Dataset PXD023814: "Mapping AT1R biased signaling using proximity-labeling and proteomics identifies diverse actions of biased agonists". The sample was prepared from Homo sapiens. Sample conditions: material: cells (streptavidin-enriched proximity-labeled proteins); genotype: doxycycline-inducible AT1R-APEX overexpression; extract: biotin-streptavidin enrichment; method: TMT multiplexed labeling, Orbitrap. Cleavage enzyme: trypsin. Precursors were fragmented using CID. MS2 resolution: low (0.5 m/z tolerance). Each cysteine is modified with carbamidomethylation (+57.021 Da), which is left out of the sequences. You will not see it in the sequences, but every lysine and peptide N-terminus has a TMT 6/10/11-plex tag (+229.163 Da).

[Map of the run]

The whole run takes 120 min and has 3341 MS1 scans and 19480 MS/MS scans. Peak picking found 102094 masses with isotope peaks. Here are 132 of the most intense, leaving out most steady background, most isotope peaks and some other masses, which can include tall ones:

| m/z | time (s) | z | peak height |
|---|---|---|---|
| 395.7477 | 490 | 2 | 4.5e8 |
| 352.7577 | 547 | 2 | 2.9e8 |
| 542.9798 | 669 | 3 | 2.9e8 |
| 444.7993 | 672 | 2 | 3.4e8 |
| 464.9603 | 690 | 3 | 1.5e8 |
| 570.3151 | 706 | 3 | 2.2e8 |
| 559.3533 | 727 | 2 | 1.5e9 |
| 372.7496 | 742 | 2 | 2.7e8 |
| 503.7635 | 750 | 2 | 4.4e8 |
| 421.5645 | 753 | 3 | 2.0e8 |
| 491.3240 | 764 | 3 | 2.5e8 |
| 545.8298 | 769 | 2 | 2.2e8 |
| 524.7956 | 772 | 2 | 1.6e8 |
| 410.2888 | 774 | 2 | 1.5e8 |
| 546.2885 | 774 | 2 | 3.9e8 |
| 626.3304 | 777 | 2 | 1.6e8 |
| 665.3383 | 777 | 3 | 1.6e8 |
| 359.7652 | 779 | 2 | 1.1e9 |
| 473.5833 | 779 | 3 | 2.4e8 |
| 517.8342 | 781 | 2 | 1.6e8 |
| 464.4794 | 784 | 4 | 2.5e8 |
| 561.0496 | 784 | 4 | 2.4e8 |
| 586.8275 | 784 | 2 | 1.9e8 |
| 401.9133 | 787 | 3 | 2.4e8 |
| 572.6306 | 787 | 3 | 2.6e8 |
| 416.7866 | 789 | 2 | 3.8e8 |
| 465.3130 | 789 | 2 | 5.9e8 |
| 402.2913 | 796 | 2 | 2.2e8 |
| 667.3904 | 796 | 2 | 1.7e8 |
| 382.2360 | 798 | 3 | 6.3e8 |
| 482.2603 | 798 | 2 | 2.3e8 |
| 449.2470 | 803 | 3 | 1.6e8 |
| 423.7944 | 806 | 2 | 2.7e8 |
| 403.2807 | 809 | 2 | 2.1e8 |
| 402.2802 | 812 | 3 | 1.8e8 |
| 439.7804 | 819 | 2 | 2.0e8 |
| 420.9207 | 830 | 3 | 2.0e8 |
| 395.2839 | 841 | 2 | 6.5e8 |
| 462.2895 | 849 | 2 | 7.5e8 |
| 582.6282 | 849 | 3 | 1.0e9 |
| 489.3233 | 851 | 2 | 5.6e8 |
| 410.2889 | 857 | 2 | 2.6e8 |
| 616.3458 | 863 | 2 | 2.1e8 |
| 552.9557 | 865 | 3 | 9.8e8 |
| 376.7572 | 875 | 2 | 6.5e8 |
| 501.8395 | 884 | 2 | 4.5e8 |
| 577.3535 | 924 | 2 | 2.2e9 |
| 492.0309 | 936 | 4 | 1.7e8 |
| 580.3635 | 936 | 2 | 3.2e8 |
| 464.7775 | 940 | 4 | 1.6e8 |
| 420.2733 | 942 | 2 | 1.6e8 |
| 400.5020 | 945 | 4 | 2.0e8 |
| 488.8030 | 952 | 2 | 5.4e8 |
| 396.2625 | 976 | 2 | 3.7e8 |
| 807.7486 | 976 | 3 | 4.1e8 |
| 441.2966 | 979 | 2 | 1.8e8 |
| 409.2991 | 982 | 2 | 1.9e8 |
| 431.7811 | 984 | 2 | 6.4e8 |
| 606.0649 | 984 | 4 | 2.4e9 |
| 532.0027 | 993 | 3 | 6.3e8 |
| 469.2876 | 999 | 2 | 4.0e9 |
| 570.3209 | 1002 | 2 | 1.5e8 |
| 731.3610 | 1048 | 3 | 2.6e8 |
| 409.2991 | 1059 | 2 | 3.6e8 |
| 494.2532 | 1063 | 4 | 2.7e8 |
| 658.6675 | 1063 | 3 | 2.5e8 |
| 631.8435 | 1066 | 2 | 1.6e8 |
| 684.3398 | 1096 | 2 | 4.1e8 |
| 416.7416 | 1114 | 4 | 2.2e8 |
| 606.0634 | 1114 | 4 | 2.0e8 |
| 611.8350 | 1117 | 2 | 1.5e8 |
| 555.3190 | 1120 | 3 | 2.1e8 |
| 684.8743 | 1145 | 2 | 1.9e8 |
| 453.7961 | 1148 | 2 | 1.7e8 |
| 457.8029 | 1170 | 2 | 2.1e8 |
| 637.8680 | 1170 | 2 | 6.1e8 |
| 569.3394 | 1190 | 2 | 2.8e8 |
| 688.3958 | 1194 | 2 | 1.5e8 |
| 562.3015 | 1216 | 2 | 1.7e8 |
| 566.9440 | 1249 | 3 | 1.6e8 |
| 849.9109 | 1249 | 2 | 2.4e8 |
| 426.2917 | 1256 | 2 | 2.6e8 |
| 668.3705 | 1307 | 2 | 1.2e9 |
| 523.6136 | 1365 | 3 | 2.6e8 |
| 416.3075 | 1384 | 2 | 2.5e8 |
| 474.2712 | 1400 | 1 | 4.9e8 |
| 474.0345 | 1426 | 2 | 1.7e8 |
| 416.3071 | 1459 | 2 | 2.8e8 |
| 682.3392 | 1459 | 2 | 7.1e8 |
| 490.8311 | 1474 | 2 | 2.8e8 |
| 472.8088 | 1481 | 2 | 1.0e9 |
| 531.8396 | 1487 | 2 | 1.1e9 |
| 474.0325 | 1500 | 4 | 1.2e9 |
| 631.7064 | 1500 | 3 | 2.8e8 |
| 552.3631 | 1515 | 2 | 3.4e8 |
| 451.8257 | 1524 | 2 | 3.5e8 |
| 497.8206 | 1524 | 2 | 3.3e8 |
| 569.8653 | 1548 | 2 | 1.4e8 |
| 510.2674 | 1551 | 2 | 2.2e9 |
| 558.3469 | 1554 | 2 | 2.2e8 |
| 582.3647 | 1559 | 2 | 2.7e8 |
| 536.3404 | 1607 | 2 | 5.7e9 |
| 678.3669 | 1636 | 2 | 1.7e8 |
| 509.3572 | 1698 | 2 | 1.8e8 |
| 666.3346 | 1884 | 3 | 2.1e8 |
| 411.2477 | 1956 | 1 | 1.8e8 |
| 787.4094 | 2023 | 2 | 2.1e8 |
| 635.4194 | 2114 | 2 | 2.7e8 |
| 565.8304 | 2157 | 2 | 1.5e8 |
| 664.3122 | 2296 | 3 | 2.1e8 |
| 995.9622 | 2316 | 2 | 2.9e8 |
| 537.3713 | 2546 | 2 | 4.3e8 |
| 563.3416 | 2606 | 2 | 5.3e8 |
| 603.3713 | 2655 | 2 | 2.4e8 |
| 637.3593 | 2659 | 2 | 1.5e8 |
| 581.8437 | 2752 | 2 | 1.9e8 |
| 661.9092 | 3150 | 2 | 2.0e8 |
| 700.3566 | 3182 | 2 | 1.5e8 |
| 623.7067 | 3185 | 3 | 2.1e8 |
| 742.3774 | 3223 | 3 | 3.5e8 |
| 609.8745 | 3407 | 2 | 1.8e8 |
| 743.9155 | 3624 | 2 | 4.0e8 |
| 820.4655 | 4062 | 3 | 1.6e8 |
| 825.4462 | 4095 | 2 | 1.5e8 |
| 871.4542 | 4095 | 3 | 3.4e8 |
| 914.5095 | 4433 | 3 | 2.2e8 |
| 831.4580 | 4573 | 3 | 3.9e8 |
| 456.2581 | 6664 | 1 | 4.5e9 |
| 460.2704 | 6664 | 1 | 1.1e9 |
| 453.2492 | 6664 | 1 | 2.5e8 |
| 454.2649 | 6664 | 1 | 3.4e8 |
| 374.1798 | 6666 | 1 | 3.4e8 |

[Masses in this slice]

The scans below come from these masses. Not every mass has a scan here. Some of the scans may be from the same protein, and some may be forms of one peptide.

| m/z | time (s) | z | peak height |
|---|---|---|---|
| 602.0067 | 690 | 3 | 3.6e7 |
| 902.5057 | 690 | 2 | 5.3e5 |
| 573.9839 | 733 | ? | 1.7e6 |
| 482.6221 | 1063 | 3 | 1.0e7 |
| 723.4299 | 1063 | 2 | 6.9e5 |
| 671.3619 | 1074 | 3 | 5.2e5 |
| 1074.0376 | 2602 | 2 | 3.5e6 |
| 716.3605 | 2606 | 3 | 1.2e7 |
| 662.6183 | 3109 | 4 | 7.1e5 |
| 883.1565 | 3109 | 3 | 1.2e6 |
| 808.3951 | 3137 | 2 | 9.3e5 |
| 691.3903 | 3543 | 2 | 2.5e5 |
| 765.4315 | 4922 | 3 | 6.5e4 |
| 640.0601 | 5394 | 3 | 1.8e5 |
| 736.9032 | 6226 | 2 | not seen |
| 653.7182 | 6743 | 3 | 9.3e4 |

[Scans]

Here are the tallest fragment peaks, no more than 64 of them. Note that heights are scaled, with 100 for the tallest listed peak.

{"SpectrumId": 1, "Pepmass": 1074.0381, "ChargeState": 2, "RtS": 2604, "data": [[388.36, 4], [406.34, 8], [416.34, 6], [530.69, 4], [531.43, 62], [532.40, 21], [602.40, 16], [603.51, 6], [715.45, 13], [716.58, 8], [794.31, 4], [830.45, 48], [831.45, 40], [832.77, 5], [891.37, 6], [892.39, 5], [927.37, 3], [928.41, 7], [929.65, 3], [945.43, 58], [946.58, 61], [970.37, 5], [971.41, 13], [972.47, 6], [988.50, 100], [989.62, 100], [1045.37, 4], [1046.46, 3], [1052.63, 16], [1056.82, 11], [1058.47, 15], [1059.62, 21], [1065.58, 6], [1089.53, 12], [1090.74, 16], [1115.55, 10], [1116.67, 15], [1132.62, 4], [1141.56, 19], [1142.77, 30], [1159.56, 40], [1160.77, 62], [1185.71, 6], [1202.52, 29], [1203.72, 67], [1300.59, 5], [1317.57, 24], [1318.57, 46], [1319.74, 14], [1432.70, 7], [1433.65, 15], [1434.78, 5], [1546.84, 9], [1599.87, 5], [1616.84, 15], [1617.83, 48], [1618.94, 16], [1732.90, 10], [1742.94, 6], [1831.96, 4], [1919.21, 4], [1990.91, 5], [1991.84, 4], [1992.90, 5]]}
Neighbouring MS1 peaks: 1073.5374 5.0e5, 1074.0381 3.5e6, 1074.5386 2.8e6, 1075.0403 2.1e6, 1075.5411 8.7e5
Top candidate: SVDALDDLTPPSTAESGSR
How sure: confident
Other candidates: none in contention
From: Lipolysis-stimulated lipoprotein receptor (LSR, Q86X29)
Peak annotations: y4+ at 406.34, y8+ at 794.31, y9+ at 891.37, y10+ at 988.50, y11+ at 1089.53, y12+ at 1202.52, y13+ at 1317.57, y14+ at 1432.70, y16+ at 1616.84, b2+ at 416.34, b3+ at 531.43, b4+ at 602.40, b5+ at 715.45, b6+ at 830.45, b7+ at 945.43, b8+ at 1058.47, b9+ at 1159.56, y10-H2O+ at 970.37, y10-NH3+ at 971.41, y12-NH3+ at 1185.71, y13-NH3+ at 1300.59, y16-NH3+ at 1599.87, b7-H2O+ at 927.37, b7-NH3+ at 928.41, b9-H2O+ at 1141.56, a2+ at 388.36, b3+ isotope at 532.40, b4+ isotope at 603.51, b5+ isotope at 716.58, y10-NH3+ isotope at 972.47

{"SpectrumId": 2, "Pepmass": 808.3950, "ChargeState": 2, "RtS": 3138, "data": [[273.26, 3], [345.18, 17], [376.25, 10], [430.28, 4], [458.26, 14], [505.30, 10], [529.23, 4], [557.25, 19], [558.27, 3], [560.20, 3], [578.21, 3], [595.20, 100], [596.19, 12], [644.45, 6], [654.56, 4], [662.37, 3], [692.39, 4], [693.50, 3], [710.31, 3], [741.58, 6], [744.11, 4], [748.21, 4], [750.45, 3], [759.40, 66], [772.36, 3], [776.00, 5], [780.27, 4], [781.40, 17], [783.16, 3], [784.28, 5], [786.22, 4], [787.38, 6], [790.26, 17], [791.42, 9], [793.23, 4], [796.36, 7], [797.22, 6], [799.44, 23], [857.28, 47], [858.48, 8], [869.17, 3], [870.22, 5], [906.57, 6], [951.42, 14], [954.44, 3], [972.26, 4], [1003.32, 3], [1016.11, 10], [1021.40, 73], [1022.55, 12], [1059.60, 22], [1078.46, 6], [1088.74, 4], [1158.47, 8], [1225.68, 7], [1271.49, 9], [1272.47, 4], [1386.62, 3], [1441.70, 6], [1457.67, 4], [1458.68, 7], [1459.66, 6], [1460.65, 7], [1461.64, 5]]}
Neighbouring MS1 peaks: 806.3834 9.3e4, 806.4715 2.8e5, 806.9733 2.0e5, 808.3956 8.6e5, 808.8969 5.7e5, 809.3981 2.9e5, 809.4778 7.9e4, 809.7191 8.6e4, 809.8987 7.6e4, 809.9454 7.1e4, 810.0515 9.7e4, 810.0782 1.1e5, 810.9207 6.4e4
Top candidate: DLVSDFDGFSER
How sure: confident
Other candidates: none in contention
From: Adenylosuccinate synthetase isozyme 2 (ADSS2, P30520)
Peak annotations: y5+ at 595.20, y6+ at 710.31, y7+ at 857.28, y8+ at 972.26, y9+ at 1059.60, y10+ at 1158.47, y11+ at 1271.49, b1+ at 345.18, b2+ at 458.26, b3+ at 557.25, b4+ at 644.45, b5+ at 759.40, b6+ at 906.57, b7+ at 1021.40, b8+ at 1078.46, b9+ at 1225.68, b11+ at 1441.70, y5-NH3+ at 578.21, y6-H2O+ at 692.39, y8-H2O+ at 954.44, b7-H2O+ at 1003.32, a2+ at 430.28, a3+ at 529.23, precursor-H2O++ at 799.44, b3+ isotope at 558.27, y5+ isotope at 596.19, b7+ isotope at 1022.55, y11+ isotope at 1272.47

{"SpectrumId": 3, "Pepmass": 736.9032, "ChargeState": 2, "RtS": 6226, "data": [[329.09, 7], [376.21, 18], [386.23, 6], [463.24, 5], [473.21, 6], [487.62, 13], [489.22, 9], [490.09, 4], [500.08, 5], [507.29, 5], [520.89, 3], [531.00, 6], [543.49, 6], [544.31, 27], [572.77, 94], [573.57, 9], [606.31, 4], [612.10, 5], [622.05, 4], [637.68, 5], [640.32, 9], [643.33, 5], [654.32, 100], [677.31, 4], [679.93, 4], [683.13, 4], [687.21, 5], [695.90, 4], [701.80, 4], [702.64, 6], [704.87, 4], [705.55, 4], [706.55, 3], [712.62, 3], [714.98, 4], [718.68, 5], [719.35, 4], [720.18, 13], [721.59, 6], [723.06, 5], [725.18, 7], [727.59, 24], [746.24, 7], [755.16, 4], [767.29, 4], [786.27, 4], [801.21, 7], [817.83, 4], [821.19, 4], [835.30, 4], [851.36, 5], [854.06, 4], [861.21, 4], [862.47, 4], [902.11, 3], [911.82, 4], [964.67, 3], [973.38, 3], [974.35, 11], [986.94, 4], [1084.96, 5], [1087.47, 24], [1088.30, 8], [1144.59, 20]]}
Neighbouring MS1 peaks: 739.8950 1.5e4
Top candidate: AAQFVDLLGYF
How sure: leaning
Other candidates: none in contention
From: E3 ubiquitin-protein ligase UBR4 (UBR4, Q5T4S7), if the peptide is right
Peak annotations: y2+ at 329.09, y3+ at 386.23, y8+ at 973.38, b5+ at 746.24, b7+ at 974.35, b8+ at 1087.47, b9+ at 1144.59, b8+ isotope at 1088.30

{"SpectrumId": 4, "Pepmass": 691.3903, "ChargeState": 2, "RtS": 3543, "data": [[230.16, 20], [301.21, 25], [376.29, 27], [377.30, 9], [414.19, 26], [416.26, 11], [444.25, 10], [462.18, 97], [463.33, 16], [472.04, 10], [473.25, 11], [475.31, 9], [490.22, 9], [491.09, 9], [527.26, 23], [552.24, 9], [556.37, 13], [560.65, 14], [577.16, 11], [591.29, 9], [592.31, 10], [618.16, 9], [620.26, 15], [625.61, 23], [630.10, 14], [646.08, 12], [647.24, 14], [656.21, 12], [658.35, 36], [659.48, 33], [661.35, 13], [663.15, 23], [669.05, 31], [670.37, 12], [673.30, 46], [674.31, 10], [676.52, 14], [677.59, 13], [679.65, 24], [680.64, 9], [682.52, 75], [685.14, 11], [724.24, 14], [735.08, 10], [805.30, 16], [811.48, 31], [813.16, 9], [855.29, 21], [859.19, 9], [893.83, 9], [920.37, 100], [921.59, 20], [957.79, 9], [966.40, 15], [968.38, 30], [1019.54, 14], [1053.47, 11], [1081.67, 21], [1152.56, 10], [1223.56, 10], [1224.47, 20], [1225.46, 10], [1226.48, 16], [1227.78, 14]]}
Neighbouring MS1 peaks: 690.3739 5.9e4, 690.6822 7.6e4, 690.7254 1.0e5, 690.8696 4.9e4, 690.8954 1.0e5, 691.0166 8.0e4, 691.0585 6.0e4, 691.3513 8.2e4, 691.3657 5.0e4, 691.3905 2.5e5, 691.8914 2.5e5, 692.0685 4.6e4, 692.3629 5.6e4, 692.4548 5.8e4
Top candidate: AIIMFDVTSR
How sure: confident
Other candidates: none in contention
From: GTP-binding nuclear protein Ran (RAN, P62826)
Peak annotations: y4+ at 462.18, y5+ at 577.16, y6+ at 724.24, y7+ at 855.29, y8+ at 968.38, b1+ at 301.21, b2+ at 414.19, b3+ at 527.26, b4+ at 658.35, b5+ at 805.30, b6+ at 920.37, b7+ at 1019.54, precursor-H2O++ at 682.52, y4+ isotope at 463.33

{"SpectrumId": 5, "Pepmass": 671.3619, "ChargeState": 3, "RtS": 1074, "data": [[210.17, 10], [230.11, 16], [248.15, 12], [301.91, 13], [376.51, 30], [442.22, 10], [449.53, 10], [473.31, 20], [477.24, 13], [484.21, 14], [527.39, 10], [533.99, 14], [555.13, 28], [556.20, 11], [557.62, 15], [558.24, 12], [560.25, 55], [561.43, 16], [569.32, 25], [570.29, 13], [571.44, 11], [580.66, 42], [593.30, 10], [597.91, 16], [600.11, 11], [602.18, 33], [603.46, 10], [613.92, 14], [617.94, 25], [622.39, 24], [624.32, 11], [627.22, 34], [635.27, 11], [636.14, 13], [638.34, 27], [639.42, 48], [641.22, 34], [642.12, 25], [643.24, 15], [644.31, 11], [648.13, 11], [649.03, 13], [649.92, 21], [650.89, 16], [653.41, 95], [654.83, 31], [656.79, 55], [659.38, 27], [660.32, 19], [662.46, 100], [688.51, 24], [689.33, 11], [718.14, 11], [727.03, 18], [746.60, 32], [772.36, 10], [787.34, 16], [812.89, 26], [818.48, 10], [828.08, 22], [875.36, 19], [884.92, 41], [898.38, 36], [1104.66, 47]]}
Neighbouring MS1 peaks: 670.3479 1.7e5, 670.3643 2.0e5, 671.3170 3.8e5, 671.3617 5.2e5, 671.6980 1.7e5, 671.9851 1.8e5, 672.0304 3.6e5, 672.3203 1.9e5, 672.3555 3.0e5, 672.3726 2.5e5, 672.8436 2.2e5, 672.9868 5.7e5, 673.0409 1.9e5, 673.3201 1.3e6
Top candidate: AAPAESAAPAAGEEPSK
How sure: fairly confident
Other candidates: none in contention
From: Brain acid soluble protein 1 (BASP1, P80723)
Peak annotations: y3+ at 560.25, y5+ at 818.48, y6+ at 875.36, y9++ at 557.62, y10++ at 593.30, y14++ at 772.36, b8+ at 898.38, b10++ at 533.99, b11++ at 569.32, b12++ at 597.91, b13++ at 662.46, b14++ at 727.03, b13-H2O++ at 653.41, y3+ isotope at 561.43

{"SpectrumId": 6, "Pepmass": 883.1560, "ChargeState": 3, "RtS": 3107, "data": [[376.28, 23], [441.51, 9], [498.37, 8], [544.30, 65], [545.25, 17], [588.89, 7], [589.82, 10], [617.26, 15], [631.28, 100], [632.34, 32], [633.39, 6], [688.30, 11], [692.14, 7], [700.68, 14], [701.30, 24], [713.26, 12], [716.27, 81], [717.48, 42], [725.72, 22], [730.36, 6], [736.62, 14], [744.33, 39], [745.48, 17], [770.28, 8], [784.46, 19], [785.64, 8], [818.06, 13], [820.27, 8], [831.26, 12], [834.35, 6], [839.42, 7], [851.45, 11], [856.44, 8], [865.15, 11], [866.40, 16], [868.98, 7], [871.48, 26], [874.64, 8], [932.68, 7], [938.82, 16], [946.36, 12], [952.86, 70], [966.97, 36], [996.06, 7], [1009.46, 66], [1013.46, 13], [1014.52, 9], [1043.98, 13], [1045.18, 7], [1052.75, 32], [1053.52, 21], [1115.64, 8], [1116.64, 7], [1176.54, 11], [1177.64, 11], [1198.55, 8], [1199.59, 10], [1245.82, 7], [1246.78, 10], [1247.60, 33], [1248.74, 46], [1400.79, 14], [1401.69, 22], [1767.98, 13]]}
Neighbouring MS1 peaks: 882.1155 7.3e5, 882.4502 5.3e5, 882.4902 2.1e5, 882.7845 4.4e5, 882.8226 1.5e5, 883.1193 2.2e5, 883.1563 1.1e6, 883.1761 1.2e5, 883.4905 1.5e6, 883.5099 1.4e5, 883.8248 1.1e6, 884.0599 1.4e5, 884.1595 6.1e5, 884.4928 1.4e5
Top candidate: AATSGVPSIYAPSTYAHLSPAK
How sure: confident
Other candidates: none in contention
From: Lipolysis-stimulated lipoprotein receptor (LSR, Q86X29)
Peak annotations: y1+ at 376.28, y3+ at 544.30, y4+ at 631.28, y5+ at 744.33, y6++ at 441.51, y8+ at 1115.64, y11+ at 1400.79, y11++ at 701.30, y12++ at 736.62, y13++ at 818.06, y14++ at 874.64, y16++ at 966.97, y19+++ at 725.72, b5+ at 617.26, b9+ at 1013.46, b10+ at 1176.54, b10++ at 588.89, b11+ at 1247.60, b17++ at 952.86, b18++ at 1009.46, b19++ at 1052.75, y9-H2O+ at 1198.55, y9-NH3+ at 1199.59, b15-H2O++ at 839.42, a6+ at 688.30, b6+ or b13++ at 716.27, y3+ isotope at 545.25, y4+ isotope at 632.34, y5+ isotope at 745.48, b9+ isotope at 1014.52, y8+ isotope at 1116.64

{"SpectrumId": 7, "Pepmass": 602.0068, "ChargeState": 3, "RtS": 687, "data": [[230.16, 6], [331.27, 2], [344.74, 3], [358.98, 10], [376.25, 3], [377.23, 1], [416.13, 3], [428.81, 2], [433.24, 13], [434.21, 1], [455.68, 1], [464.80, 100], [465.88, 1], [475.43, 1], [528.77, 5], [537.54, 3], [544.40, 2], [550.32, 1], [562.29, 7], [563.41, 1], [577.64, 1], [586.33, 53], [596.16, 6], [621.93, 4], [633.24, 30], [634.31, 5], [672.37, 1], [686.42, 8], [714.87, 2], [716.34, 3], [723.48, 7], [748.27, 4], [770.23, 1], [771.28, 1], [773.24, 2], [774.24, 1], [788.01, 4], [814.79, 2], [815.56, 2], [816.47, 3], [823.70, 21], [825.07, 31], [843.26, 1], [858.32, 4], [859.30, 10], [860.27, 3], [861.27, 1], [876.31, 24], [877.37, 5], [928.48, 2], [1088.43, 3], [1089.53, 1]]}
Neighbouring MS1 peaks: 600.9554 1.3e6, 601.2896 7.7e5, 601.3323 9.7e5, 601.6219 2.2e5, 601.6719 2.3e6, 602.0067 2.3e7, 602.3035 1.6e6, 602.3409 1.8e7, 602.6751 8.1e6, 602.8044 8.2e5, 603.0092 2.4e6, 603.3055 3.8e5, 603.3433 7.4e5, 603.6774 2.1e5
Top candidate: EKPDQDAEGK
How sure: confident
Other candidates: none in contention
From: Brain acid soluble protein 1 (BASP1, P80723)
Peak annotations: y1+ at 376.25, y2+ at 433.24, y3+ at 562.29, y4+ at 633.24, y5+ at 748.27, y6+ at 876.31, y8+ at 1088.43, y9++ at 723.48, b2+ at 716.34, b4+ at 928.48, b4++ at 464.80, b5++ at 528.77, b6++ at 586.33, b7++ at 621.93, b8++ at 686.42, y2-NH3+ at 416.13, y6-H2O+ at 858.32, y6-NH3+ at 859.30, b1+ or b2++ at 358.98, y1+ isotope at 377.23, y2+ isotope at 434.21, y3+ isotope at 563.41, y4+ isotope at 634.31, y6-NH3+ isotope at 860.27, y6+ isotope at 877.37, y8+ isotope at 1089.53

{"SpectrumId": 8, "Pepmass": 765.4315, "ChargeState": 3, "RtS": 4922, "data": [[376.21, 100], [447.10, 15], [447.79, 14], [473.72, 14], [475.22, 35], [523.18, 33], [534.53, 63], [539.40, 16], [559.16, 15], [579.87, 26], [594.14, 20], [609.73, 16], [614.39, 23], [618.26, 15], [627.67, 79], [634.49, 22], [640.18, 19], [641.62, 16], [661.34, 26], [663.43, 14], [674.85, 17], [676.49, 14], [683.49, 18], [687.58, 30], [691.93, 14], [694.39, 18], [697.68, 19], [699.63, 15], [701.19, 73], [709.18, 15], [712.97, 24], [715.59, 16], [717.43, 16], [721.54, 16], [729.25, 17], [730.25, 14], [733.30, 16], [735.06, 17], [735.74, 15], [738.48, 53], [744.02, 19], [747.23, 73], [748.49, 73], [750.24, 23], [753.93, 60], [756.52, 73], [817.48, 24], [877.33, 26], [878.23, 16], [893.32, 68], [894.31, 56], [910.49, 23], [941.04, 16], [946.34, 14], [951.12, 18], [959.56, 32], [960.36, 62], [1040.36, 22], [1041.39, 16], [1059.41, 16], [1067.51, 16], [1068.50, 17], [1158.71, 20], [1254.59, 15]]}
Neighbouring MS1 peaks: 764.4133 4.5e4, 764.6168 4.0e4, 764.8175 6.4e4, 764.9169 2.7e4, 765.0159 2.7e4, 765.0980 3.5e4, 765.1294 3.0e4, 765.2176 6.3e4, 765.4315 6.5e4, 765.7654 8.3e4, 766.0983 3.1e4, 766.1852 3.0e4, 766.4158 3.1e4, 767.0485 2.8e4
Top candidate: LALFNSAIVMQESGEVK
How sure: confident
Other candidates: none in contention
From: Protein O-mannosyl-transferase TMTC3 (TMTC3, Q6ZXV5)
Peak annotations: y1+ at 376.21, y2+ at 475.22, y4+ at 661.34, y5+ at 748.49, y6+ at 877.33, y9++ at 618.26, y10++ at 674.85, y12++ at 753.93, y15++ at 941.04, b7+ at 946.34, b8+ at 1059.41, b9+ at 1158.71, b9++ at 579.87, b13++ at 817.48, b15++ at 910.49, b16++ at 960.36, b16-H2O++ at 951.12, y6+ isotope at 878.23

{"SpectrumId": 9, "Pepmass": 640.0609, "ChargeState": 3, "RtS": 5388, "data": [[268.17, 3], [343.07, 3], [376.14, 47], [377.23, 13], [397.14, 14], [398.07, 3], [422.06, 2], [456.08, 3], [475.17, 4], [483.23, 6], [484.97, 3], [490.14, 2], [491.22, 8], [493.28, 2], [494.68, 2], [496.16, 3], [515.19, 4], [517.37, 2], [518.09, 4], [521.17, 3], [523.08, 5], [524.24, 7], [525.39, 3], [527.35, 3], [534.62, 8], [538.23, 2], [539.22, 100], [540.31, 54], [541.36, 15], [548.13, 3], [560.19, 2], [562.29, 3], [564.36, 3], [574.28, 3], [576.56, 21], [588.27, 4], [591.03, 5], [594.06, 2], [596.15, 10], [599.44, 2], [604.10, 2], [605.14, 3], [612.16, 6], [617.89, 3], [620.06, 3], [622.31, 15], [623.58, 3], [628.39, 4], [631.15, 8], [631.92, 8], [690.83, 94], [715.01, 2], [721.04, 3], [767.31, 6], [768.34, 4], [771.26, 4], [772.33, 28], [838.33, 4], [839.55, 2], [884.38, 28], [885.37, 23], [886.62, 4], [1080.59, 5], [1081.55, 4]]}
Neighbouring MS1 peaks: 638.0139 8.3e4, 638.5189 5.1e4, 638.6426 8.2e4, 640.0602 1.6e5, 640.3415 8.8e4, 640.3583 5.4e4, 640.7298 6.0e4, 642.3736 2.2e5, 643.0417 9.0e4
Top candidate: IISLDLPVAEVYK
How sure: confident
Other candidates: none in contention
From: E3 ubiquitin-protein ligase UBR4 (UBR4, Q5T4S7)
Peak annotations: y1+ at 376.14, y2+ at 539.22, y4+ at 767.31, y5+ at 838.33, y8++ at 574.28, b1+ at 343.07, b6+ at 884.38, b7++ at 491.22, b8+ at 1080.59, b9++ at 576.56, b11++ at 690.83, b12++ at 772.33, y9++ or b10-H2O++ at 631.92, y1+ isotope at 377.23

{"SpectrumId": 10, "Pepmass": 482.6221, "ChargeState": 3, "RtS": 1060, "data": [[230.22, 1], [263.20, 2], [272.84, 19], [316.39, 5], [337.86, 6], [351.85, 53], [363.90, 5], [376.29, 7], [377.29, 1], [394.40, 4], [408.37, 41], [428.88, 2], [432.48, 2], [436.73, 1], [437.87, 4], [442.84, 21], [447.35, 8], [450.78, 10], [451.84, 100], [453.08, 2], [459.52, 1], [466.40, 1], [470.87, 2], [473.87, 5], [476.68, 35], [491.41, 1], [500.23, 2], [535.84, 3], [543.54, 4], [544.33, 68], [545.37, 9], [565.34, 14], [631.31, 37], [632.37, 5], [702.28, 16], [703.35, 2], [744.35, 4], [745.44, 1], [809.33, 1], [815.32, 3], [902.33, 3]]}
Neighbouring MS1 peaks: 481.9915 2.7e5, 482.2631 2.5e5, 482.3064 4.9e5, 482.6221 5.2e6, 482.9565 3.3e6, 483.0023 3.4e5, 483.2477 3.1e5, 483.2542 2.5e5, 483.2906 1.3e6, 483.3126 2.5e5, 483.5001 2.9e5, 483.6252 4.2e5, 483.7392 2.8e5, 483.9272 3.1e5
Compared with scan 6, this peptide measures about 1201.60 Da lighter. Shared peaks include scan 6's y1+, y3+, y4+ and y5+. Shifted by that mass, divided by the ion's charge: that scan's b17++ to 351.85 (b4++ here), b18++ to 408.37 (b5++ here), b19++ to 451.84 (b6++ here).
Top candidate: TYAHLSPAK
How sure: confident
Other candidates: none in contention
From: Lipolysis-stimulated lipoprotein receptor (LSR, Q86X29)
Peak annotations: y1+ at 376.29, y2+ at 447.35, y3+ at 544.33, y3++ at 272.84, y4+ at 631.31, y4++ at 316.39, y5+ at 744.35, b3+ at 565.34, b4+ at 702.28, b4++ at 351.85, b5+ at 815.32, b5++ at 408.37, b6+ at 902.33, b6++ at 451.84, b8++ at 535.84, b6-H2O++ at 442.84, y1+ isotope at 377.29, y3+ isotope at 545.37, y4+ isotope at 632.37, b4+ isotope at 703.35, y5+ isotope at 745.44

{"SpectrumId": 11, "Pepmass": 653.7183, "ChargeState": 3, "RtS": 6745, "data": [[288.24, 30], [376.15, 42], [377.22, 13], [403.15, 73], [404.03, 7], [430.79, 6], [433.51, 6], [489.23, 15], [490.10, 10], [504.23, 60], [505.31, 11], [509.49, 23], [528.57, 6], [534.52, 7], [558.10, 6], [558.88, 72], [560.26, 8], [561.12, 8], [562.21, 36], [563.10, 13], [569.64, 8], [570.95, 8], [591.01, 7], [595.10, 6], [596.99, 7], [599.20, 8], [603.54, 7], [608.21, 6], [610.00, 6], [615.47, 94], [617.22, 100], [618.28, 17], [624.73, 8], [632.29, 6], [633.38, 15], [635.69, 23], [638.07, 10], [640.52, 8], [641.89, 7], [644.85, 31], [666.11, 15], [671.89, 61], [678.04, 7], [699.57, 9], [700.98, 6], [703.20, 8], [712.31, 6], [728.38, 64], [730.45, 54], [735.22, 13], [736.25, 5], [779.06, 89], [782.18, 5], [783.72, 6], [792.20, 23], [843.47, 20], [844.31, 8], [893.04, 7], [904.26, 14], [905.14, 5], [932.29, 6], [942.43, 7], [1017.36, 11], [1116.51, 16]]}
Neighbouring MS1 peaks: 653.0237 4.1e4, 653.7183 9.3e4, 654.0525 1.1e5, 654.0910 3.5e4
Top candidate: VLEMSDIVLLITDIR
How sure: confident
Other candidates: none in contention
From: Guanine nucleotide-binding protein-like 1 (GNL1, P36915)
Peak annotations: y2+ at 288.24, y3+ at 403.15, y4+ at 504.23, y5+ at 617.22, y6+ at 730.45, y7+ at 843.47, y8+ at 942.43, y9++ at 528.57, b6+ at 904.26, b7+ at 1017.36, b7++ at 509.49, b8+ at 1116.51, b8++ at 558.88, b9++ at 615.47, b10++ at 671.89, b11++ at 728.38, b12++ at 779.06, b14++ at 893.04, y5-H2O+ at 599.20, y6-H2O+ at 712.31, y3+ isotope at 404.03, y4+ isotope at 505.31, y5+ isotope at 618.28, y7+ isotope at 844.31, b6+ isotope at 905.14

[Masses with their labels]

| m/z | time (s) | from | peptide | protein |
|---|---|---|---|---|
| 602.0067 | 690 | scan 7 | EKPDQDAEGK | BASP1 |
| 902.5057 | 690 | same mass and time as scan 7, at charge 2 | EKPDQDAEGK | BASP1 |
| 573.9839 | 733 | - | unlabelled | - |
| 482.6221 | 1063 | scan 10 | TYAHLSPAK | LSR |
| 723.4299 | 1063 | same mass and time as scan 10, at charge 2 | TYAHLSPAK | LSR |
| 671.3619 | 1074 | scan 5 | AAPAESAAPAAGEEPSK | BASP1 |
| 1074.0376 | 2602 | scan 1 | SVDALDDLTPPSTAESGSR | LSR |
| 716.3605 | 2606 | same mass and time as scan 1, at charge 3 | SVDALDDLTPPSTAESGSR | LSR |
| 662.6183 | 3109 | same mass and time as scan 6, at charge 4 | AATSGVPSIYAPSTYAHLSPAK | LSR |
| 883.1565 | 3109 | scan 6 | AATSGVPSIYAPSTYAHLSPAK | LSR |
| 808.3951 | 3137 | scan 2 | DLVSDFDGFSER | ADSS2 |
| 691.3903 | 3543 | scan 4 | AIIMFDVTSR | RAN |
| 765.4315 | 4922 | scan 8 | LALFNSAIVMQESGEVK | TMTC3 |
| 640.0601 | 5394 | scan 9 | IISLDLPVAEVYK | UBR4 |
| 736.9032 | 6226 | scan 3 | AAQFVDLLGYF (uncertain) | UBR4, if the peptide is right |
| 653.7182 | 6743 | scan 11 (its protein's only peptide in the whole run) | VLEMSDIVLLITDIR | GNL1 (rests on one peptide) |

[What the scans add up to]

- Scans 1, 6 and 10: 3 peptides of Lipolysis-stimulated lipoprotein receptor (LSR, Q86X29). These scans cover residues 314-335 and 493-511 of its 649 residues.
- Scans 5 and 7: 2 peptides of Brain acid soluble protein 1 (BASP1, P80723). These scans cover residues 56-65 and 127-143 of its 227 residues.